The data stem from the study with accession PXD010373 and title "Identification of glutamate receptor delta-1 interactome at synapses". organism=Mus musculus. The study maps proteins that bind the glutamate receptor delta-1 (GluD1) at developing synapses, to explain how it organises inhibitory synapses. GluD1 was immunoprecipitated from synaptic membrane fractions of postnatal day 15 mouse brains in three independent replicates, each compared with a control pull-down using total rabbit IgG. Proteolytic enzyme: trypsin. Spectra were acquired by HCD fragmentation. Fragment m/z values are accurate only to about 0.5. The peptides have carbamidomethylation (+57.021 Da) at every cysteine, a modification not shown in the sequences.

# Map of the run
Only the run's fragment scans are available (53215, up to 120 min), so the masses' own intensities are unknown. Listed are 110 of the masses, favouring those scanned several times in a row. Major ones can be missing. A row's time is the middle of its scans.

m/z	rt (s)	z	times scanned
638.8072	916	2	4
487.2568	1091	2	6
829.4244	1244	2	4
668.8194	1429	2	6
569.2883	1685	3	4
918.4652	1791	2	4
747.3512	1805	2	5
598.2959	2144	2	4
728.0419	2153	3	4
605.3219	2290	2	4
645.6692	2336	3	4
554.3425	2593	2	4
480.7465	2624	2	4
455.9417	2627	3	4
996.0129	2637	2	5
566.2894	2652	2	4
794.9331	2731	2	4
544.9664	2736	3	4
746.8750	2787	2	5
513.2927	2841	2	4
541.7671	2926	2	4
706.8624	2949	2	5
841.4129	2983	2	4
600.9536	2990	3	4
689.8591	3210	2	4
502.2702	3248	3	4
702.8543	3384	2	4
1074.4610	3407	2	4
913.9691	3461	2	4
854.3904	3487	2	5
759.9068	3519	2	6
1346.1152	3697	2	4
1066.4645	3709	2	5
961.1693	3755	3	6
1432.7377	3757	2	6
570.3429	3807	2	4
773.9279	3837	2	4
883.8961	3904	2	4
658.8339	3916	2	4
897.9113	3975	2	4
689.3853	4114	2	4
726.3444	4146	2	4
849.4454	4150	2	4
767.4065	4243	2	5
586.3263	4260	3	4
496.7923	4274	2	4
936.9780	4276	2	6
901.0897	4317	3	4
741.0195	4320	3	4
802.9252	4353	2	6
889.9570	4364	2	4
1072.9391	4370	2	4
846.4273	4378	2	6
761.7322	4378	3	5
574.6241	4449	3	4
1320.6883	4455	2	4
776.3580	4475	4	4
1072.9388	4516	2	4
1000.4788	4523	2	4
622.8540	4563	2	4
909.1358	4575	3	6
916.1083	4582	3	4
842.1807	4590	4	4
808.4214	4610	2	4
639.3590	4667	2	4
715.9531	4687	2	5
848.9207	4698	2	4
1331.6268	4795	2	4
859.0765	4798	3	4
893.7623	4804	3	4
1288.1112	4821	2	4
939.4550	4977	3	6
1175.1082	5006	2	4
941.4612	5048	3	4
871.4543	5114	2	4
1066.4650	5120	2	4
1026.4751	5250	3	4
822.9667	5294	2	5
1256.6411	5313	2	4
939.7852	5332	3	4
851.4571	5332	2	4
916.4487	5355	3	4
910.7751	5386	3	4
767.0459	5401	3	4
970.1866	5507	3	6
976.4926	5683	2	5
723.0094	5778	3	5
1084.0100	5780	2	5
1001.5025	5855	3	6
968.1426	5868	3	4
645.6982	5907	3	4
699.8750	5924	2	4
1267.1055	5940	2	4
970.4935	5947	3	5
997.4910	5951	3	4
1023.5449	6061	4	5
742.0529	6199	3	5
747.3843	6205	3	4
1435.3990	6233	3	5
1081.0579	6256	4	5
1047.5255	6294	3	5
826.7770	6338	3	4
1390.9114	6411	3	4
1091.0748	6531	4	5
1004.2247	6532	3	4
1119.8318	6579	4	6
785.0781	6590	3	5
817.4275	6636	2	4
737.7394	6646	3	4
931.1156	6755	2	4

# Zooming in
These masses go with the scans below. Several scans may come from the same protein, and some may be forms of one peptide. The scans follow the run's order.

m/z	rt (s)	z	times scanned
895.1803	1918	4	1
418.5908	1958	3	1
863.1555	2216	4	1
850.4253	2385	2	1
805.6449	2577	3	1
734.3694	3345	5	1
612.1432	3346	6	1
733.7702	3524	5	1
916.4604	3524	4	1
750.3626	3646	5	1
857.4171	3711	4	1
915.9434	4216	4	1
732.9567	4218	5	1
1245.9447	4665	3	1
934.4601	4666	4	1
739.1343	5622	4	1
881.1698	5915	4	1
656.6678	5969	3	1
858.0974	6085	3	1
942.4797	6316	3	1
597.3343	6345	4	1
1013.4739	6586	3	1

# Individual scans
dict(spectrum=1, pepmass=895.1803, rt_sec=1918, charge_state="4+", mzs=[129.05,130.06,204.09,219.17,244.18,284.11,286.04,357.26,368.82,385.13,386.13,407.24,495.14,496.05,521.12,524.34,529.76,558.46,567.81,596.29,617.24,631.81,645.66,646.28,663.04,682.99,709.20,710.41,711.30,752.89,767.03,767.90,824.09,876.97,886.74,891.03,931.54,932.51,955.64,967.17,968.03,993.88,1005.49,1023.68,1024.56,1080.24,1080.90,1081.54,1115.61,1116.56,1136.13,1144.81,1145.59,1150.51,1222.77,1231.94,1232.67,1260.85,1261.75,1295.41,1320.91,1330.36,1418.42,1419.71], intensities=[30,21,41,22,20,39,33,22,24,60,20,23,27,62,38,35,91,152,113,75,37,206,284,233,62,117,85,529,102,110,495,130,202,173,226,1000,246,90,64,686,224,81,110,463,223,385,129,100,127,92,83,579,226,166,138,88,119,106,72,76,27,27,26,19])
What each peak is:
* 284.11 = y2
* 385.13 = y3
* 529.76 = y10^2
* 1115.61 = y11
* 558.46 = y11^2
* 931.54 = y17^2
* 967.17 = y18^2
* 1023.68 = y19^2
* 682.99 = y19^3
* 1080.24 = y20^2
* 1222.77 = y23^2
* 496.05 = b9^2
* 524.34 = b10^2
* 567.81 = b11^2
* 596.29 = b12^2
* 646.28 = b13^2
* 1419.71 = b14
* 710.41 = b14^2
* 767.03 = b15^2
* 993.88 = b19^2
* 1231.94 = b23^2
* 1260.85 = b24^2
* 129.05 = y1-H2O
* 1144.81 = y21^2 or b33^3
* 891.03 = p-H2O^4
* 386.13 = y3 isotope
* 1116.56 = y11 isotope
Proposed peptide: KSREESSGEGSGVEILANRPYTDGPGGNGQYTHK (0.90)
From: Membrane-associated phosphatidylinositol transfer protein 1 (Pitpnm1, O35954)

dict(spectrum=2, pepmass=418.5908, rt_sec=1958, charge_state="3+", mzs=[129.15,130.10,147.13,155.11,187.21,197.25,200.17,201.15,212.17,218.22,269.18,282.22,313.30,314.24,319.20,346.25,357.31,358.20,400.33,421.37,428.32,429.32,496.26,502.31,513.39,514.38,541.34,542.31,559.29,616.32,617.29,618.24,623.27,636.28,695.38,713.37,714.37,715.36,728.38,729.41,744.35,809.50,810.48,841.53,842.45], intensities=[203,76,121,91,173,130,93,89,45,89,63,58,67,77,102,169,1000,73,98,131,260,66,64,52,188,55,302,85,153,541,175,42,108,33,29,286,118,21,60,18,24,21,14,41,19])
What each peak is:
* 147.13 = y1
* 218.22 = y2
* 346.25 = y4
* 502.31 = y6
* 559.29 = y7
* 616.32 = y8
* 713.37 = y9
* 357.31 = y9^2
* 428.32 = b4
* 541.34 = b5
* 695.38 = b7
* 809.50 = b9
* 129.15 = y1-H2O
* 400.33 = a4
* 513.39 = a5
* 200.17 = a2 or y2-H2O
* 429.32 = b4 isotope
* 542.31 = b5 isotope
* 617.29 = y8 isotope
* 714.37 = y9 isotope
Proposed peptide: KVSLLPGGGVGAAK (0.99)
From: Rho guanine nucleotide exchange factor 11 (Arhgef11, Q68FM7)

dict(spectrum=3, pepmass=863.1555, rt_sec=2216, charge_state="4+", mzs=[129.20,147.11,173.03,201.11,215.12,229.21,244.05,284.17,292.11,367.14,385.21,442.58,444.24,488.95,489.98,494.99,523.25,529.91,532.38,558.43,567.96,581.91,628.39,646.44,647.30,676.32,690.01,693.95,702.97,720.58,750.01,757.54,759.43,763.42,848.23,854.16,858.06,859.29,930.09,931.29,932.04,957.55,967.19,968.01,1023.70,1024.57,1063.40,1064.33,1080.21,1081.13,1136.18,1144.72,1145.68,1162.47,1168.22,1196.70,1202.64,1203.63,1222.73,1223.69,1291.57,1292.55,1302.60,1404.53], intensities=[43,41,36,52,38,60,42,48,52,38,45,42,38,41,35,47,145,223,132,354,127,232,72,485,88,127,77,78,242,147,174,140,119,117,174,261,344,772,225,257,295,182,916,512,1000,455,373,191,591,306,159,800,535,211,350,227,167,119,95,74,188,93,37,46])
Compared with scan 1, the neutral mass is about 128.10 Da lighter. Recurring here: that scan's y3, y10^2, y11^2, y17^2, y18^2, y19^2, y20^2 and y23^2. Shifted by that mass, divided by the ion's charge: scan 1's b12^2 to 532.38 (b11^2 here), b13^2 to 581.91 (b12^2 here), b14 to 1291.57 (b13 here), b14^2 to 646.44 (b13^2 here), b15^2 to 702.97 (b14^2 here).
What each peak is:
* 147.11 = y1
* 284.17 = y2
* 385.21 = y3
* 529.91 = y10^2
* 558.43 = y11^2
* 931.29 = y17^2
* 967.19 = y18^2
* 1023.70 = y19^2
* 1080.21 = y20^2
* 720.58 = y20^3
* 1144.72 = y21^2
* 763.42 = y21^3
* 1222.73 = y23^2
* 244.05 = b2
* 1063.40 = b11
* 532.38 = b11^2
* 1162.47 = b12
* 581.91 = b12^2
* 1291.57 = b13
* 646.44 = b13^2
* 1404.53 = b14
* 702.97 = b14^2
* 759.43 = b15^2
* 930.09 = b18^2
* 1168.22 = b22^2
* 1196.70 = b23^2
* 129.20 = y1-H2O
* 676.32 = y5 or b6
* 1064.33 = b11 isotope
* 1292.55 = b13 isotope
Proposed peptide: SREESSGEGSGVEILANRPYTDGPGGNGQYTHK (0.99)
From: Membrane-associated phosphatidylinositol transfer protein 1 (Pitpnm1, O35954)

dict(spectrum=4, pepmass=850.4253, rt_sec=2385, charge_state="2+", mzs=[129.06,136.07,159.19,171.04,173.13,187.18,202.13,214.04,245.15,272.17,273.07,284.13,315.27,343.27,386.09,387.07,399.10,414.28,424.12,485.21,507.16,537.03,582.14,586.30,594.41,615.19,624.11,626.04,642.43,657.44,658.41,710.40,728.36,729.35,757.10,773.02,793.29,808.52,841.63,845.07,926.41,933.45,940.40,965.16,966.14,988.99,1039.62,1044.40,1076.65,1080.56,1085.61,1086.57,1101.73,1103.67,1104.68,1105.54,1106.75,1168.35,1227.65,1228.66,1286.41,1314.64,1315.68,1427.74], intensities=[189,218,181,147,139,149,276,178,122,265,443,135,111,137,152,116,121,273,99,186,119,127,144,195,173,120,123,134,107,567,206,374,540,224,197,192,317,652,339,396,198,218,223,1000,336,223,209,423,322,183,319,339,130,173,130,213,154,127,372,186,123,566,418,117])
What each peak is:
* 594.41 = y4
* 1080.56 = y9
* 1227.65 = y10
* 1314.64 = y11
* 1427.74 = y12
* 793.29 = y14^2
* 202.13 = b2
* 273.07 = b3
* 386.09 = b4
* 129.06 = y1-H2O
* 245.15 = a3
* 841.63 = p-H2O^2
* 136.07 = Y immonium
* 1228.66 = y10 isotope
* 1315.68 = y11 isotope
Proposed peptide: NSAISFDNSGIQYRK (0.99)
From: Gamma-aminobutyric acid receptor subunit beta-3 (Gabrb3, P63080)

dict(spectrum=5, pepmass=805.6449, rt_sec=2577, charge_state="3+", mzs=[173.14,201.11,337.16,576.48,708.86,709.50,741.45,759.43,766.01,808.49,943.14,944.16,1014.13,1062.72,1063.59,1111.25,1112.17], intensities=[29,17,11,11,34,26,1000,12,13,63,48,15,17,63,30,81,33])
What each peak is: no assignments
Proposed peptide: unidentified

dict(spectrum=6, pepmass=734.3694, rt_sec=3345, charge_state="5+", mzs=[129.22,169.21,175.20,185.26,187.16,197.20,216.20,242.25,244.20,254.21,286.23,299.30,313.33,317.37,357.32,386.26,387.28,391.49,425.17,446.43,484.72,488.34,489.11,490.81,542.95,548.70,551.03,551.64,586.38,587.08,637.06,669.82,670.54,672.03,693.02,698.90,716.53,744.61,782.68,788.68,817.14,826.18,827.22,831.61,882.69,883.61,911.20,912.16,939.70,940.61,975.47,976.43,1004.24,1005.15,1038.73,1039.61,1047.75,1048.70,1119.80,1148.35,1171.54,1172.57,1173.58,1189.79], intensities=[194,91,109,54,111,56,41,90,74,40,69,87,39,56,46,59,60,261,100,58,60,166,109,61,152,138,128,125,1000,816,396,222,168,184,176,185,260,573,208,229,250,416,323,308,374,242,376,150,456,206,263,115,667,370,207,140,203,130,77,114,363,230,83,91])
What each peak is:
* 175.20 = y1
* 317.37 = y3
* 446.43 = y4
* 975.47 = y9
* 1171.54 = y11
* 586.38 = y11^2
* 637.06 = y12^2
* 744.61 = y15^2
* 242.25 = b2
* 357.32 = b3
* 488.34 = b4
* 782.68 = b13^2
* 826.18 = b14^2
* 882.69 = b15^2
* 939.70 = b17^2
* 1004.24 = b18^2
* 669.82 = b18^3
* 1047.75 = b19^2
* 698.90 = b19^3
* 1119.80 = b21^2
* 1148.35 = b22^2
* 1038.73 = b19-H2O^2
* 1189.79 = b23-H2O^2
* 831.61 = y17^2 or y7
* 911.20 = b16^2 or y27^3
* 976.43 = y9 isotope
* 1172.57 = y11 isotope
Proposed peptide: LKDMELAHRELLNSLGGESSGGTTPVGSFHTEAAR (0.99)
From: Rho guanine nucleotide exchange factor 11 (Arhgef11, Q68FM7)

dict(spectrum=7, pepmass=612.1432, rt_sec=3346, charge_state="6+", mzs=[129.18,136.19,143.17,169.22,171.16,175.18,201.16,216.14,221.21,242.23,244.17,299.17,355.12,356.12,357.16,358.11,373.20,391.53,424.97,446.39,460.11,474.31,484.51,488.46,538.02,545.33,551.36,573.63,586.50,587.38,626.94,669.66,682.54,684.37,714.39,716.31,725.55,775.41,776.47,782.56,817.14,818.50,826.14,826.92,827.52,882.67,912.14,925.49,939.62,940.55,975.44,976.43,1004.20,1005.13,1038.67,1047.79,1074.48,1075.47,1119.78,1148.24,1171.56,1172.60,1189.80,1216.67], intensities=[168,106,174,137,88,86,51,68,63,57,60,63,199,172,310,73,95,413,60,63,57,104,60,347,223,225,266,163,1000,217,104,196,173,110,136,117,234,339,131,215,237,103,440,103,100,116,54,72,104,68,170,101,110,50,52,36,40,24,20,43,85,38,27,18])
Same neutral mass as scan 6, in a different charge state and at about the same time. The peaks in common include scan 6's b18^2, b19^2, b22^2, y1, y4, y9, y11 and y11^2.
What each peak is:
* 175.18 = y1
* 446.39 = y4
* 684.37 = y6
* 975.44 = y9
* 1074.48 = y10
* 538.02 = y10^2
* 1171.56 = y11
* 586.50 = y11^2
* 242.23 = b2
* 357.16 = b3
* 725.55 = b12^2
* 782.56 = b13^2
* 826.14 = b14^2
* 882.67 = b15^2
* 939.62 = b17^2
* 626.94 = b17^3
* 1004.20 = b18^2
* 1047.79 = b19^2
* 1148.24 = b22^2
* 299.17 = y3-H2O
* 1038.67 = b19-H2O^2
* 1189.80 = b23-H2O^2
* 488.46 = y9^2 or b4
* 358.11 = b3 isotope
* 976.43 = y9 isotope
* 1075.47 = y10 isotope
* 1172.60 = y11 isotope
Proposed peptide: LKDMELAHRELLNSLGGESSGGTTPVGSFHTEAAR (0.99)
From: Rho guanine nucleotide exchange factor 11 (Arhgef11, Q68FM7)

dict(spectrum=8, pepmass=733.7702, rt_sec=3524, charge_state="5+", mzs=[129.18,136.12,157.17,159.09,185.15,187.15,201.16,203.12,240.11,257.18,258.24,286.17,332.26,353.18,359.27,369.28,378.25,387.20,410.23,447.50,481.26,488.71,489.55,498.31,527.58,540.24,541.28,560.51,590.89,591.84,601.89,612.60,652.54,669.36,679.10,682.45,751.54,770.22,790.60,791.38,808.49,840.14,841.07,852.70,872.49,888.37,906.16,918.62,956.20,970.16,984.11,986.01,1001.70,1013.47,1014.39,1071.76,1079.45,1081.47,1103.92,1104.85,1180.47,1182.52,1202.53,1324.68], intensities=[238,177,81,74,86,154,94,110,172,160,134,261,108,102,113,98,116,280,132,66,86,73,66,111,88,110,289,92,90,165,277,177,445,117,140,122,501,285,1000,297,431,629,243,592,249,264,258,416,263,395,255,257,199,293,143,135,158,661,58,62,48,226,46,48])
What each peak is:
* 332.26 = y3
* 447.50 = y4
* 888.37 = y8
* 1202.53 = y11
* 601.89 = y11^2
* 652.54 = y12^2
* 790.60 = y14^2
* 840.14 = y15^2
* 956.20 = y17^2
* 970.16 = y27^3
* 1013.47 = y28^3
* 257.18 = b2
* 498.31 = b5
* 1180.47 = b22^2
* 187.15 = y2-NH3
* 240.11 = b2-NH3
* 410.23 = b4-NH3
* 481.26 = b5-NH3
* 918.62 = b18-H2O^2
* 984.11 = b19-H2O^2
* 129.18 = y1-H2O or b2^2
* 353.18 = b3-NH3 or y6^2
* 136.12 = Y immonium
Proposed peptide: QQIGAQEGGPFRAPSVETMVLYTGEKPSEKDQGK with an M+2 precursor (0.90)
From: Large ribosomal subunit protein bL32m (Mrpl32, Q9DCI9)

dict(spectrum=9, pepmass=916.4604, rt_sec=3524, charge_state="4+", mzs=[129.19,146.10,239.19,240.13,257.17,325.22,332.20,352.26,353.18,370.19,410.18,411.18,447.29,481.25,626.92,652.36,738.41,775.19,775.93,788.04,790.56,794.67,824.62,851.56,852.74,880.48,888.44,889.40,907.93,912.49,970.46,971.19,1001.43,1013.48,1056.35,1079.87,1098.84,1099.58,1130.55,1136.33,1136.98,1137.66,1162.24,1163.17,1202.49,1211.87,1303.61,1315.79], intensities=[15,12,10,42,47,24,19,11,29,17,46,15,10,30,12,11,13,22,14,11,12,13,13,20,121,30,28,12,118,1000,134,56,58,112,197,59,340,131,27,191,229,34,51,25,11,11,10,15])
What each peak is:
* 888.44 = y8
* 1162.24 = y21^2
* 775.19 = y21^3
* 970.46 = y27^3
* 1013.48 = y28^3
* 1056.35 = y29^3
* 1079.87 = y30^3
* 1136.33 = y32^3
* 257.17 = b2
* 240.13 = b2-NH3
* 410.18 = b4-NH3
* 481.25 = b5-NH3
* 1098.84 = y31^3 or b21^2
* 411.18 = b4-NH3 isotope
* 889.40 = y8 isotope
Proposed peptide: QQIGAQEGGPFRAPSVETMVLYTGEKPSEKDQGK (0.90)
From: Large ribosomal subunit protein bL32m (Mrpl32, Q9DCI9)

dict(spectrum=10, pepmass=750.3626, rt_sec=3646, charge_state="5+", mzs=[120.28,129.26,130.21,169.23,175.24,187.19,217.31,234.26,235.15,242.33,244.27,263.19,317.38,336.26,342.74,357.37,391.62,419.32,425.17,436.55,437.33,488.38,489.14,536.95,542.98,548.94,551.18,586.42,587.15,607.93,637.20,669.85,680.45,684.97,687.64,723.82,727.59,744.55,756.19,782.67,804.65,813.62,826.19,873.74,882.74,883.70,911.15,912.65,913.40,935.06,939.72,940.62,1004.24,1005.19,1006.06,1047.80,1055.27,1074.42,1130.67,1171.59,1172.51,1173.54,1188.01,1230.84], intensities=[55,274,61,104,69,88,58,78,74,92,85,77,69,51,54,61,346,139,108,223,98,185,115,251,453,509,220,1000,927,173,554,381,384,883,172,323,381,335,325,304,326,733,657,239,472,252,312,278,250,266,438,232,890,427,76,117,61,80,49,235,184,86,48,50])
What each peak is:
* 175.24 = y1
* 317.38 = y3
* 342.74 = y6^2
* 1074.42 = y10
* 1171.59 = y11
* 586.42 = y11^2
* 687.64 = y13^2
* 744.55 = y15^2
* 242.33 = b2
* 357.37 = b3
* 782.67 = b13^2
* 882.74 = b15^2
* 911.15 = b16^2
* 939.72 = b17^2
* 1004.24 = b18^2
* 669.85 = b18^3
* 1047.80 = b19^2
* 1188.01 = b22^2
* 488.38 = b4 or y9^2
* 826.19 = b14^2 or b23^3
* 120.28 = F immonium
* 1172.51 = y11 isotope
Proposed peptide: LKDMELAHRELLNSLGGESS[+79.9663]GGTTPVGSFHTEAAR (0.50); or LKDMELAHRELLNSLGGES[+79.9663]SGGTTPVGSFHTEAAR (0.35); or LKDMELAHRELLNSLGGESSGGTT[+79.9663]PVGSFHTEAAR (0.05)
From: Rho guanine nucleotide exchange factor 11 (Arhgef11, Q68FM7)

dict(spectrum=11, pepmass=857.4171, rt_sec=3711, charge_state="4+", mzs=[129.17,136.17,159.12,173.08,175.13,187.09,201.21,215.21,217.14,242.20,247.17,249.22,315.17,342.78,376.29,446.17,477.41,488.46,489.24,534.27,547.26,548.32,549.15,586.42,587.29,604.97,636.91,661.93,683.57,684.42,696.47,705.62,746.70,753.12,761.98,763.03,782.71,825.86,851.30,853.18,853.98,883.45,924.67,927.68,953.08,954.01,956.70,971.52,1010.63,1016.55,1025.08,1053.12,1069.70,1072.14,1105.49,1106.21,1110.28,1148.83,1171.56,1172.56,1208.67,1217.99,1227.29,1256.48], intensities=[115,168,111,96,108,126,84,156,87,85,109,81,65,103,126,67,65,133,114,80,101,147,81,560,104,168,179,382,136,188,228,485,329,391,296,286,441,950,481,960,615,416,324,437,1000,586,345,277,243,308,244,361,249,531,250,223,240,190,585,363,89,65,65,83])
Against scan 6, the neutral mass is about 241.17 Da lighter. Recurring here: that scan's y1, y4, y11, y11^2 and y12^2. Shifted by that mass, divided by the ion's charge: that scan's b4 to 247.17 (b2 here), b13^2 to 661.93 (b11^2 here), b14^2 to 705.62 (b12^2 here), b15^2 to 761.98 (b13^2 here), b18^2 to 883.45 (b16^2 here).
What each peak is:
* 175.13 = y1
* 159.12 = y3^2
* 446.17 = y4
* 547.26 = y5
* 684.42 = y6
* 342.78 = y6^2
* 488.46 = y9^2
* 1171.56 = y11
* 586.42 = y11^2
* 636.91 = y12^2
* 924.67 = y19^2
* 953.08 = y20^2
* 1053.12 = y22^2
* 1110.28 = y23^2
* 956.70 = y28^3
* 247.17 = b2
* 376.29 = b3
* 548.32 = b9^2
* 1208.67 = b10
* 604.97 = b10^2
* 661.93 = b11^2
* 705.62 = b12^2
* 761.98 = b13^2
* 883.45 = b16^2
* 753.12 = b22^3 or b13-H2O^2
* 1172.56 = y11 isotope
Proposed peptide: DMELAHRELLNSLGGESSGGTTPVGSFHTEAAR (0.99)
From: Rho guanine nucleotide exchange factor 11 (Arhgef11, Q68FM7)

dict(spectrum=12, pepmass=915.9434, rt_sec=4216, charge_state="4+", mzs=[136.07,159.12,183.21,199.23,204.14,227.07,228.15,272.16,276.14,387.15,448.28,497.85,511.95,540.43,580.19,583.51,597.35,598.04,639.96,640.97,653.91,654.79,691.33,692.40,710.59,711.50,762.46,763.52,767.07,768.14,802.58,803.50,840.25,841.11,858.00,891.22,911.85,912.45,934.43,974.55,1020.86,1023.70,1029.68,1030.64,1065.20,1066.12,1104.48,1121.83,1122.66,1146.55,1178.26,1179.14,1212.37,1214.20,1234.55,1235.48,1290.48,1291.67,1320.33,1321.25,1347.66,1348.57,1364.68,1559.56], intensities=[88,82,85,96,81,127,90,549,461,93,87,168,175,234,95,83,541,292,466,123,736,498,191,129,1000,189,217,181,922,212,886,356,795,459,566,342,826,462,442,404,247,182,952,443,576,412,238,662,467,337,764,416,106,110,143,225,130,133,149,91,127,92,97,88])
What each peak is:
* 276.14 = y2
* 448.28 = y4
* 691.33 = y7
* 762.46 = y8
* 1104.48 = y11
* 1235.48 = y12
* 1364.68 = y13
* 858.00 = y16^2
* 1029.68 = y19^2
* 1065.20 = y20^2
* 1121.83 = y21^2
* 1178.26 = y22^2
* 1234.55 = y23^2
* 1291.67 = y24^2
* 1320.33 = y25^2
* 511.95 = b9^2
* 540.43 = b10^2
* 597.35 = b11^2
* 653.91 = b12^2
* 767.07 = b14^2
* 802.58 = b15^2
* 1023.70 = b19^2
* 891.22 = b24^3
* 934.43 = b25^3
* 1347.66 = y13-NH3
* 710.59 = b13^2 or y20^3
* 1348.57 = y13-NH3 isotope
Proposed peptide: SEINRVDAHGNILLAPMDVHNEMNEVAGSVGDTR (0.99)
From: Gamma-aminobutyric acid receptor subunit beta-3 (Gabrb3, P63080)

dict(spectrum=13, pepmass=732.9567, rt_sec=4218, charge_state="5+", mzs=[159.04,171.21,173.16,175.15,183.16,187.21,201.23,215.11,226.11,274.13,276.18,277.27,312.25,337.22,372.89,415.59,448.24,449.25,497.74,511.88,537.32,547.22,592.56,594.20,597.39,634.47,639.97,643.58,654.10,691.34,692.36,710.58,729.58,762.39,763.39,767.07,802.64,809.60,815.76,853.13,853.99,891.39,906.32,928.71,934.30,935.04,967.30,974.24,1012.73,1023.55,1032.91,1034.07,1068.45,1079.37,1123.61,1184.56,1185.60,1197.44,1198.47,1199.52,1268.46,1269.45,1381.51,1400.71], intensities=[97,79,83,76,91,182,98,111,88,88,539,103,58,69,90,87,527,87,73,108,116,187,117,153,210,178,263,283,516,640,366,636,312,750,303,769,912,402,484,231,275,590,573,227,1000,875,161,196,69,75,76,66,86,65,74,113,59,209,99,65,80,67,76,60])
The same neutral mass as scan 12, in a different charge state and at about the same time. Recurring here: that scan's b15^2, b19^2, b24^3, b25^3, y2, y4, y7 and y8.
What each peak is:
* 175.15 = y1
* 276.18 = y2
* 448.24 = y4
* 547.22 = y5
* 274.13 = y5^2
* 634.47 = y6
* 691.34 = y7
* 762.39 = y8
* 511.88 = b9^2
* 1079.37 = b10
* 597.39 = b11^2
* 654.10 = b12^2
* 767.07 = b14^2
* 802.64 = b15^2
* 974.24 = b18^2
* 1023.55 = b19^2
* 809.60 = b22^3
* 853.13 = b23^3
* 891.39 = b24^3
* 1400.71 = b25^2
* 934.30 = b25^3
* 967.30 = b26^3
* 312.25 = b3-H2O
* 710.58 = b13^2 or y20^3
* 729.58 = p-H2O^5
* 449.25 = y4 isotope
* 692.36 = y7 isotope
* 763.39 = y8 isotope
Proposed peptide: SEINRVDAHGNILLAPMDVHNEMNEVAGSVGDTR (0.99)
From: Gamma-aminobutyric acid receptor subunit beta-3 (Gabrb3, P63080)

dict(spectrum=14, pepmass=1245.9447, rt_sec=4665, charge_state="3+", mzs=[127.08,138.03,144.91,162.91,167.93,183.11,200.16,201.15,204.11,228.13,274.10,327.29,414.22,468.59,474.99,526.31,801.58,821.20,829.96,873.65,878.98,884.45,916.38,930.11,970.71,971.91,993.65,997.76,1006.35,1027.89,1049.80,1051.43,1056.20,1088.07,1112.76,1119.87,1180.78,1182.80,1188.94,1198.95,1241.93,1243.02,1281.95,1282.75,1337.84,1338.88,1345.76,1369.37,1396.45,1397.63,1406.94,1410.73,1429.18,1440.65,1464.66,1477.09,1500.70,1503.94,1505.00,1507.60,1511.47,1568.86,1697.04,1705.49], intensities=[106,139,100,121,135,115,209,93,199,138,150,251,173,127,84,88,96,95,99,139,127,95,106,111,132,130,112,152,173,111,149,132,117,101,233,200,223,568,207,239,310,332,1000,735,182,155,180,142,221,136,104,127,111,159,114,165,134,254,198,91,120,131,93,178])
What each peak is:
* 1051.43 = y8
* 526.31 = y8^2
* 884.45 = y14^2
* 1006.35 = y16^2
* 1056.20 = y17^2
* 1119.87 = y18^2
* 1281.95 = y21^2
* 1568.86 = y26^2
* 1705.49 = y28^2
* 228.13 = b2
* 327.29 = b3
* 414.22 = b4
* 1049.80 = b18^2
* 200.16 = a2
Proposed peptide: NLVSWESQTQPQVQVQ[+0.9840]DEEITEDDLRLIHER (0.55); or NLVSWESQTQPQVQ[+0.9840]VQDEEITEDDLRLIHER (0.05); or NLVSWESQ[+0.9840]TQPQVQVQDEEITEDDLRLIHER (0.05); or NLVSWESQTQPQ[+0.9840]VQVQDEEITEDDLRLIHER (0.05); or something else (0.30)
From: Syntaxin-7 (Stx7, O70439), if the peptide is right

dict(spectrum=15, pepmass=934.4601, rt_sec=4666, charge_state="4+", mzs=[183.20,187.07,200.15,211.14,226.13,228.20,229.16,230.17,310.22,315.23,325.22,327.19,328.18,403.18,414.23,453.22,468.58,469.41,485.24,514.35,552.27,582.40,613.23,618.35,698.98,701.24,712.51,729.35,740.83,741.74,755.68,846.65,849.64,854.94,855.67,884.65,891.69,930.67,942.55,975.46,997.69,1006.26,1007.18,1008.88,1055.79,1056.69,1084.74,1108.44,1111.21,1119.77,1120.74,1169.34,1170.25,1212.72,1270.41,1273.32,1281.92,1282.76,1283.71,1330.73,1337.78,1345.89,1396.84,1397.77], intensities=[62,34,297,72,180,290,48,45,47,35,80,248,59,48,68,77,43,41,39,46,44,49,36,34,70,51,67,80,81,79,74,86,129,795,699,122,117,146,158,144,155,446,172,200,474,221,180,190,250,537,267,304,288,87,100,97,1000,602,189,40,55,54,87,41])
What each peak is:
* 1396.84 = y11
* 698.98 = y11^2
* 755.68 = y12^2
* 884.65 = y14^2
* 1006.26 = y16^2
* 1055.79 = y17^2
* 1119.77 = y18^2
* 1169.34 = y19^2
* 1281.92 = y21^2
* 854.94 = y21^3
* 1345.89 = y22^2
* 228.20 = b2
* 327.19 = b3
* 414.23 = b4
* 729.35 = b6
* 1270.41 = b11
* 211.14 = b2-NH3
* 310.22 = b3-NH3
* 582.40 = b5-H2O
* 975.46 = b17-H2O^2
* 200.15 = a2
* 1397.77 = y11 isotope
Proposed peptide: NLVSWESQTQPQVQVQDEEITEDDLRLIHER (0.99)
From: Syntaxin-7 (Stx7, O70439)

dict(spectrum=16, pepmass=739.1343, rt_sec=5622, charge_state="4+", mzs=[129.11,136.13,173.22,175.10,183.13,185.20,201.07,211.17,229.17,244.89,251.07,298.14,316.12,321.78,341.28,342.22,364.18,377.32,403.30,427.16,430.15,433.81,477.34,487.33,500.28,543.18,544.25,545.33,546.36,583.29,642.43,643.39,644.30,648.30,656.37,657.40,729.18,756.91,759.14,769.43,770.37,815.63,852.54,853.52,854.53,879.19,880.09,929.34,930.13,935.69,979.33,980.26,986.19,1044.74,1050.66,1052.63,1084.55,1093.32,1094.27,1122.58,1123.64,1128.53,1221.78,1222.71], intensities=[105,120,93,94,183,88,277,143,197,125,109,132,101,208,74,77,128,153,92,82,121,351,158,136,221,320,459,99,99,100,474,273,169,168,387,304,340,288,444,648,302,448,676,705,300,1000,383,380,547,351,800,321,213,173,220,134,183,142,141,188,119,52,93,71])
What each peak is:
* 403.30 = y3
* 1122.58 = y9
* 1221.78 = y10
* 756.91 = y12^2
* 879.19 = y14^2
* 935.69 = y15^2
* 979.33 = y16^2
* 1044.74 = y17^2
* 1093.32 = y18^2
* 729.18 = y18^3
* 430.15 = b3
* 543.18 = b4
* 656.37 = b5
* 769.43 = b6
* 433.81 = b7^2
* 1084.55 = b9
* 129.11 = y1-H2O
* 136.13 = Y immonium
* 770.37 = b6 isotope
* 1123.64 = y9 isotope
* 1222.71 = y10 isotope
Proposed peptide: EYHILLPMSLDEYQVAQLYMIQKK (0.98)
From: Membrane-associated phosphatidylinositol transfer protein 1 (Pitpnm1, O35954)

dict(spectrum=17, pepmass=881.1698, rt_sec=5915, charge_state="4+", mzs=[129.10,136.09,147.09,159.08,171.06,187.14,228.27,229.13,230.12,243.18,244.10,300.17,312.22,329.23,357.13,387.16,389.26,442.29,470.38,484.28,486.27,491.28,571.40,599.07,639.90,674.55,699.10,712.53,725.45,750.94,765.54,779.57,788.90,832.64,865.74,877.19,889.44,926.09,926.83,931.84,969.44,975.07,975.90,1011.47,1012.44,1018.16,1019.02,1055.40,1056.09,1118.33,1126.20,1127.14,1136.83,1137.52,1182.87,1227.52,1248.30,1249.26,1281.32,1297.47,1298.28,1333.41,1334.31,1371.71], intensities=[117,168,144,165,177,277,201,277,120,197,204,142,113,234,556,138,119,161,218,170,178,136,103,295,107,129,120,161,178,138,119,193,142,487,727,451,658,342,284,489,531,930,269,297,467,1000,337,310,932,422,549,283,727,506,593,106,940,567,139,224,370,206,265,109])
What each peak is:
* 147.09 = y1
* 491.28 = y4
* 639.90 = y11^2
* 674.55 = y17^3
* 1126.20 = y19^2
* 1182.87 = y20^2
* 788.90 = y20^3
* 1248.30 = y21^2
* 832.64 = y21^3
* 1297.47 = y22^2
* 865.74 = y22^3
* 1333.41 = y23^2
* 889.44 = y23^3
* 931.84 = y24^3
* 975.07 = y25^3
* 1018.16 = y26^3
* 1136.83 = y30^3
* 171.06 = b2
* 228.27 = b3
* 357.13 = b4
* 470.38 = b5
* 129.10 = y1-H2O
* 329.23 = a4
* 442.29 = a5
* 571.40 = a6
Proposed peptide: IGGELEEQAVMLDDFSHELESTQSRLDNVMK with an M+1 precursor (0.95)
From: Syntaxin-6 (Stx6, Q9JKK1)

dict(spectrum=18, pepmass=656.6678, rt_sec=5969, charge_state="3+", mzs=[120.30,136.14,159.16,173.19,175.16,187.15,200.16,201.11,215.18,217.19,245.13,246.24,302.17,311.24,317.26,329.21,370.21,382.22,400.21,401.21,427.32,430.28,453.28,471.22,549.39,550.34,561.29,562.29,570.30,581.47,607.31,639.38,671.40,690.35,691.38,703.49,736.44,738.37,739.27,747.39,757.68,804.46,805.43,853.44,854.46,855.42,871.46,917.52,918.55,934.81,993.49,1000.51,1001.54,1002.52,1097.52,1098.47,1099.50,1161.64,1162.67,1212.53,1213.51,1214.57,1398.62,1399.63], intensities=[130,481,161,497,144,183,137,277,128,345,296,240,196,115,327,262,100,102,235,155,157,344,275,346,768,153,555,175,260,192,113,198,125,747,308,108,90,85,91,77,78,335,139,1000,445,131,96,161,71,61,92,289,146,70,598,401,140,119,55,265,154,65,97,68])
What each peak is:
* 175.16 = y1
* 317.26 = y3
* 159.16 = y3^2
* 430.28 = y4
* 561.29 = y5
* 690.35 = y6
* 853.44 = y7
* 1000.51 = y8
* 1097.52 = y9
* 549.39 = y9^2
* 1212.53 = y10
* 1398.62 = y12
* 201.11 = b2
* 329.21 = b3
* 400.21 = b4
* 471.22 = b5
* 570.30 = b6
* 871.46 = b9
* 311.24 = b3-H2O
* 382.22 = b4-H2O
* 453.28 = b5-H2O
* 639.38 = b7-H2O
* 738.37 = b8-H2O
* 173.19 = a2
* 427.32 = y7^2 or b9-H2O^2
* 136.14 = Y immonium
* 562.29 = y5 isotope
* 691.38 = y6 isotope
* 854.46 = y7 isotope
* 1001.54 = y8 isotope
* 1098.47 = y9 isotope
* 1213.51 = y10 isotope
* 1399.63 = y12 isotope
Proposed peptide: SIQAAVSVDPFYEMLAAR (0.99)
From: Cytohesin-2 (Cyth2, P63034)

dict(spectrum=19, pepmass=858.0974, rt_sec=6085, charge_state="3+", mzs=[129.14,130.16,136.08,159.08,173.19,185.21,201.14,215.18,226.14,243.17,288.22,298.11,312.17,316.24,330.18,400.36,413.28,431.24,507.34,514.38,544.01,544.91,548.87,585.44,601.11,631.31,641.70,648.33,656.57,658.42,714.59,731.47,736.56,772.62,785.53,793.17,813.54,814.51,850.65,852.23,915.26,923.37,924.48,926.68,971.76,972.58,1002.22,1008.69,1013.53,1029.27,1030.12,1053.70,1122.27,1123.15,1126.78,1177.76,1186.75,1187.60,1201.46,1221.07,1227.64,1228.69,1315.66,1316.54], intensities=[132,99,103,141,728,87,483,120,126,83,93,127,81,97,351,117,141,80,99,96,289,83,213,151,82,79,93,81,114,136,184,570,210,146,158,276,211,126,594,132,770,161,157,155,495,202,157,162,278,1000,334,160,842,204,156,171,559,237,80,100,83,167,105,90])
What each peak is:
* 400.36 = y3
* 514.38 = y4
* 585.44 = y5
* 714.59 = y6
* 813.54 = y7
* 926.68 = y8
* 1013.53 = y9
* 507.34 = y9^2
* 1227.64 = y11
* 736.56 = y13^2
* 793.17 = y14^2
* 850.65 = y15^2
* 915.26 = y16^2
* 971.76 = y17^2
* 648.33 = y17^3
* 1029.27 = y18^2
* 1122.27 = y19^2
* 1186.75 = y20^2
* 201.14 = b2
* 330.18 = b3
* 631.31 = b5
* 129.14 = y1-H2O
* 1177.76 = y20-H2O^2
* 312.17 = b3-H2O
* 173.19 = a2
* 1126.78 = y10 or b20-H2O^2
* 852.23 = p-H2O^3
* 159.08 = W immonium
* 814.51 = y7 isotope
Proposed peptide: SIEWDLEDLDETISIVEANPRK (0.99)
From: Syntaxin-6 (Stx6, Q9JKK1)

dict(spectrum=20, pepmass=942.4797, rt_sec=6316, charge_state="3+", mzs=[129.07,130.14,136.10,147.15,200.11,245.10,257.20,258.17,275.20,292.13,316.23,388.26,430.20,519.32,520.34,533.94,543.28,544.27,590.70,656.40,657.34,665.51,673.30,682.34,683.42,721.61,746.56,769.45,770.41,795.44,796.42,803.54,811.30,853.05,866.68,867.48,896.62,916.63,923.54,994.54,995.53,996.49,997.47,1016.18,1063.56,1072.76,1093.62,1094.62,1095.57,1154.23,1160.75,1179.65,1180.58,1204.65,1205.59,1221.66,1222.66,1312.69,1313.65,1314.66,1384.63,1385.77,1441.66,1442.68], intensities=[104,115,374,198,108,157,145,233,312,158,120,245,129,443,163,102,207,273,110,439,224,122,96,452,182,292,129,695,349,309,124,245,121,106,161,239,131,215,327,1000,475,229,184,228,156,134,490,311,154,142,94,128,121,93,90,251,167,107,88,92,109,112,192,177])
Against scan 16, this peptide measures about 128.09 Da lighter. Shared peaks include scan 16's b3, b4, b5 and b6. Shifted by that mass: scan 16's y3 to 275.20 (y2 here), y9 to 994.54 (y8 here), y10 to 1093.62 (y9 here).
What each peak is:
* 147.15 = y1
* 275.20 = y2
* 388.26 = y3
* 519.32 = y4
* 682.34 = y5
* 795.44 = y6
* 923.54 = y7
* 994.54 = y8
* 1093.62 = y9
* 1221.66 = y10
* 1384.63 = y11
* 430.20 = b3
* 543.28 = b4
* 656.40 = b5
* 769.45 = b6
* 1312.69 = b11
* 1441.66 = b12
* 721.61 = b12^2
* 916.63 = b15^2
* 1016.18 = b17^2
* 1072.76 = b18^2
* 1154.23 = b19^2
* 129.07 = y1-H2O
* 130.14 = y1-NH3
* 257.20 = y2-H2O
* 258.17 = y2-NH3
* 1204.65 = y10-NH3
* 1179.65 = b10-H2O
* 1063.56 = b18-H2O^2
* 136.10 = Y immonium
* 520.34 = y4 isotope
* 657.34 = b5 isotope
* 683.42 = y5 isotope
* 770.41 = b6 isotope
* 796.42 = y6 isotope
* 995.53 = y8 isotope
* 1094.62 = y9 isotope
* 1222.66 = y10 isotope
* 1313.65 = b11 isotope
* 1385.77 = y11 isotope
* 1442.68 = b12 isotope
Proposed peptide: EYHILLPMSLDEYQVAQLYMIQK (0.98)
From: Membrane-associated phosphatidylinositol transfer protein 1 (Pitpnm1, O35954)

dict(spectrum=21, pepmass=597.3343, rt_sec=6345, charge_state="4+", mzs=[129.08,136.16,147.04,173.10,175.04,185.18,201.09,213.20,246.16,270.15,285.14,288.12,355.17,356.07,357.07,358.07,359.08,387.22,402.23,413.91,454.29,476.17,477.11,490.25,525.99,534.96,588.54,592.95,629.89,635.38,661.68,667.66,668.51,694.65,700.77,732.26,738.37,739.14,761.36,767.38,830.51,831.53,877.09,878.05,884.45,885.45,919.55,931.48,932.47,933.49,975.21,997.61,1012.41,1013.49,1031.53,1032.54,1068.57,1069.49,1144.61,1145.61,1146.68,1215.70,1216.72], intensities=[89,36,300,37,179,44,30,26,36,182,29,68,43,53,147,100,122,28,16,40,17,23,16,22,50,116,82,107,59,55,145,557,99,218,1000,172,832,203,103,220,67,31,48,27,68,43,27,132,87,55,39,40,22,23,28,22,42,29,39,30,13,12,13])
What each peak is:
* 147.04 = y1
* 246.16 = y2
* 588.54 = y5
* 830.51 = y7
* 931.48 = y8
* 1068.57 = y9
* 534.96 = y9^2
* 1215.70 = y10
* 667.66 = y17^3
* 700.77 = y18^3
* 738.37 = y19^3
* 767.38 = y20^3
* 175.04 = b2
* 288.12 = b3
* 387.22 = b4
* 129.08 = y1-H2O
* 270.15 = b3-H2O
* 884.45 = b8-H2O
* 359.08 = y6^2 or a4
* 661.68 = y17-H2O^3 or y17-NH3^3
* 694.65 = y18-H2O^3 or y18-NH3^3
* 761.36 = y20-H2O^3 or y20-NH3^3
* 592.95 = p-H2O^4
* 831.53 = y7 isotope
* 932.47 = y8 isotope
* 1069.49 = y9 isotope
Proposed peptide: SSLVLRDMGVIFHTIEQLTVK (0.99)
From: Rho guanine nucleotide exchange factor 11 (Arhgef11, Q68FM7)

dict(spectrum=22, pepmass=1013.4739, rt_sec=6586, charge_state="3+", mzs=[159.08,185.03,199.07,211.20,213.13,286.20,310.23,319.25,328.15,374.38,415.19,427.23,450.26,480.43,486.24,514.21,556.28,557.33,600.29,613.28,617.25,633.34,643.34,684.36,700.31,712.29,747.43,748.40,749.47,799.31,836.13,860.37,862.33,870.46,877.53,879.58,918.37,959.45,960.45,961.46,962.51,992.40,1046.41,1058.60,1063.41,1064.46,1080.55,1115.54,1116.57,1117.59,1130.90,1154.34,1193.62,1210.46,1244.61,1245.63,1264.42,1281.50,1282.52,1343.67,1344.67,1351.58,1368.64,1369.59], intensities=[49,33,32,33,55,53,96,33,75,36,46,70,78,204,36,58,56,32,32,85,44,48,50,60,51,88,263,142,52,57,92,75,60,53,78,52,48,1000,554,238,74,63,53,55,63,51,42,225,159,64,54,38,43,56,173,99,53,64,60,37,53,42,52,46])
What each peak is:
* 319.25 = y3
* 450.26 = y4
* 747.43 = y7
* 862.33 = y8
* 959.45 = y9
* 480.43 = y9^2
* 1058.60 = y10
* 1115.54 = y11
* 1244.61 = y12
* 1343.67 = y13
* 836.13 = y16^2
* 879.58 = y17^2
* 617.25 = b5
* 992.40 = b8
* 1063.41 = b9
* 1210.46 = b10
* 1281.50 = b11
* 1368.64 = b12
* 633.34 = y6-NH3
* 860.37 = b7-NH3
* 1046.41 = b9-NH3
* 748.40 = y7 isotope
* 960.45 = y9 isotope
* 1064.46 = b9 isotope
* 1116.57 = y11 isotope
* 1282.52 = b11 isotope
Proposed peptide: WNSNDFIDAFASPTEVEGVPDPTVMATK (0.99)
From: Membrane-associated phosphatidylinositol transfer protein 1 (Pitpnm1, O35954)

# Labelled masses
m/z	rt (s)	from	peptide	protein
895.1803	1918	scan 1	KSREESSGEGSGVEILANRPYTDGPGGNGQYTHK	Pitpnm1
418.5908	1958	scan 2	KVSLLPGGGVGAAK	Arhgef11
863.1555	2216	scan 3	SREESSGEGSGVEILANRPYTDGPGGNGQYTHK	Pitpnm1
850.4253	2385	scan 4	NSAISFDNSGIQYRK	Gabrb3
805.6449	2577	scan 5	unlabelled	-
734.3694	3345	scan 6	LKDMELAHRELLNSLGGESSGGTTPVGSFHTEAAR	Arhgef11
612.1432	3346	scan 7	LKDMELAHRELLNSLGGESSGGTTPVGSFHTEAAR	Arhgef11
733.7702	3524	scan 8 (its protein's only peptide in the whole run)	QQIGAQEGGPFRAPSVETMVLYTGEKPSEKDQGK with an M+2 precursor	Mrpl32 (rests on one peptide)
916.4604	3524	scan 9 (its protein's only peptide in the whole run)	QQIGAQEGGPFRAPSVETMVLYTGEKPSEKDQGK	Mrpl32 (rests on one peptide)
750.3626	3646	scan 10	LKDMELAHRELLNSLGGESS[+79.9663]GGTTPVGSFHTEAAR (site uncertain)	Arhgef11
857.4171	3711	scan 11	DMELAHRELLNSLGGESSGGTTPVGSFHTEAAR	Arhgef11
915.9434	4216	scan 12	SEINRVDAHGNILLAPMDVHNEMNEVAGSVGDTR	Gabrb3
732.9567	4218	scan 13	SEINRVDAHGNILLAPMDVHNEMNEVAGSVGDTR	Gabrb3
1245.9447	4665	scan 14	NLVSWESQTQPQVQVQ[+0.9840]DEEITEDDLRLIHER (uncertain)	Stx7, if the peptide is right
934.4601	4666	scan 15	NLVSWESQTQPQVQVQDEEITEDDLRLIHER	Stx7
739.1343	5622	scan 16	EYHILLPMSLDEYQVAQLYMIQKK	Pitpnm1
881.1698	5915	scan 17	IGGELEEQAVMLDDFSHELESTQSRLDNVMK with an M+1 precursor	Stx6
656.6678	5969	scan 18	SIQAAVSVDPFYEMLAAR	Cyth2
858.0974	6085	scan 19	SIEWDLEDLDETISIVEANPRK	Stx6
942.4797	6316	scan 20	EYHILLPMSLDEYQVAQLYMIQK	Pitpnm1
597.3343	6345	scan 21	SSLVLRDMGVIFHTIEQLTVK	Arhgef11
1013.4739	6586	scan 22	WNSNDFIDAFASPTEVEGVPDPTVMATK	Pitpnm1

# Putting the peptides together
- Scans 1, 3, 16, 20 and 22: 5 peptides of Membrane-associated phosphatidylinositol transfer protein 1 (Pitpnm1, O35954). These scans cover residues 5-61 and 371-398 of its 1243 residues.
- Scans 2, 6, 7, 10, 11 and 21: 4 peptides of Rho guanine nucleotide exchange factor 11 (Arhgef11, Q68FM7). These scans cover residues 1351-1364, 1445-1465 and 1469-1503 of its 1552 residues.
- Scans 4, 12 and 13: 2 peptides of Gamma-aminobutyric acid receptor subunit beta-3 (Gabrb3, P63080). These scans cover residues 356-404 of its 473 residues.
- Scans 17 and 19: 2 peptides of Syntaxin-6 (Stx6, Q9JKK1). These scans cover residues 56-77 and 190-220 of its 255 residues.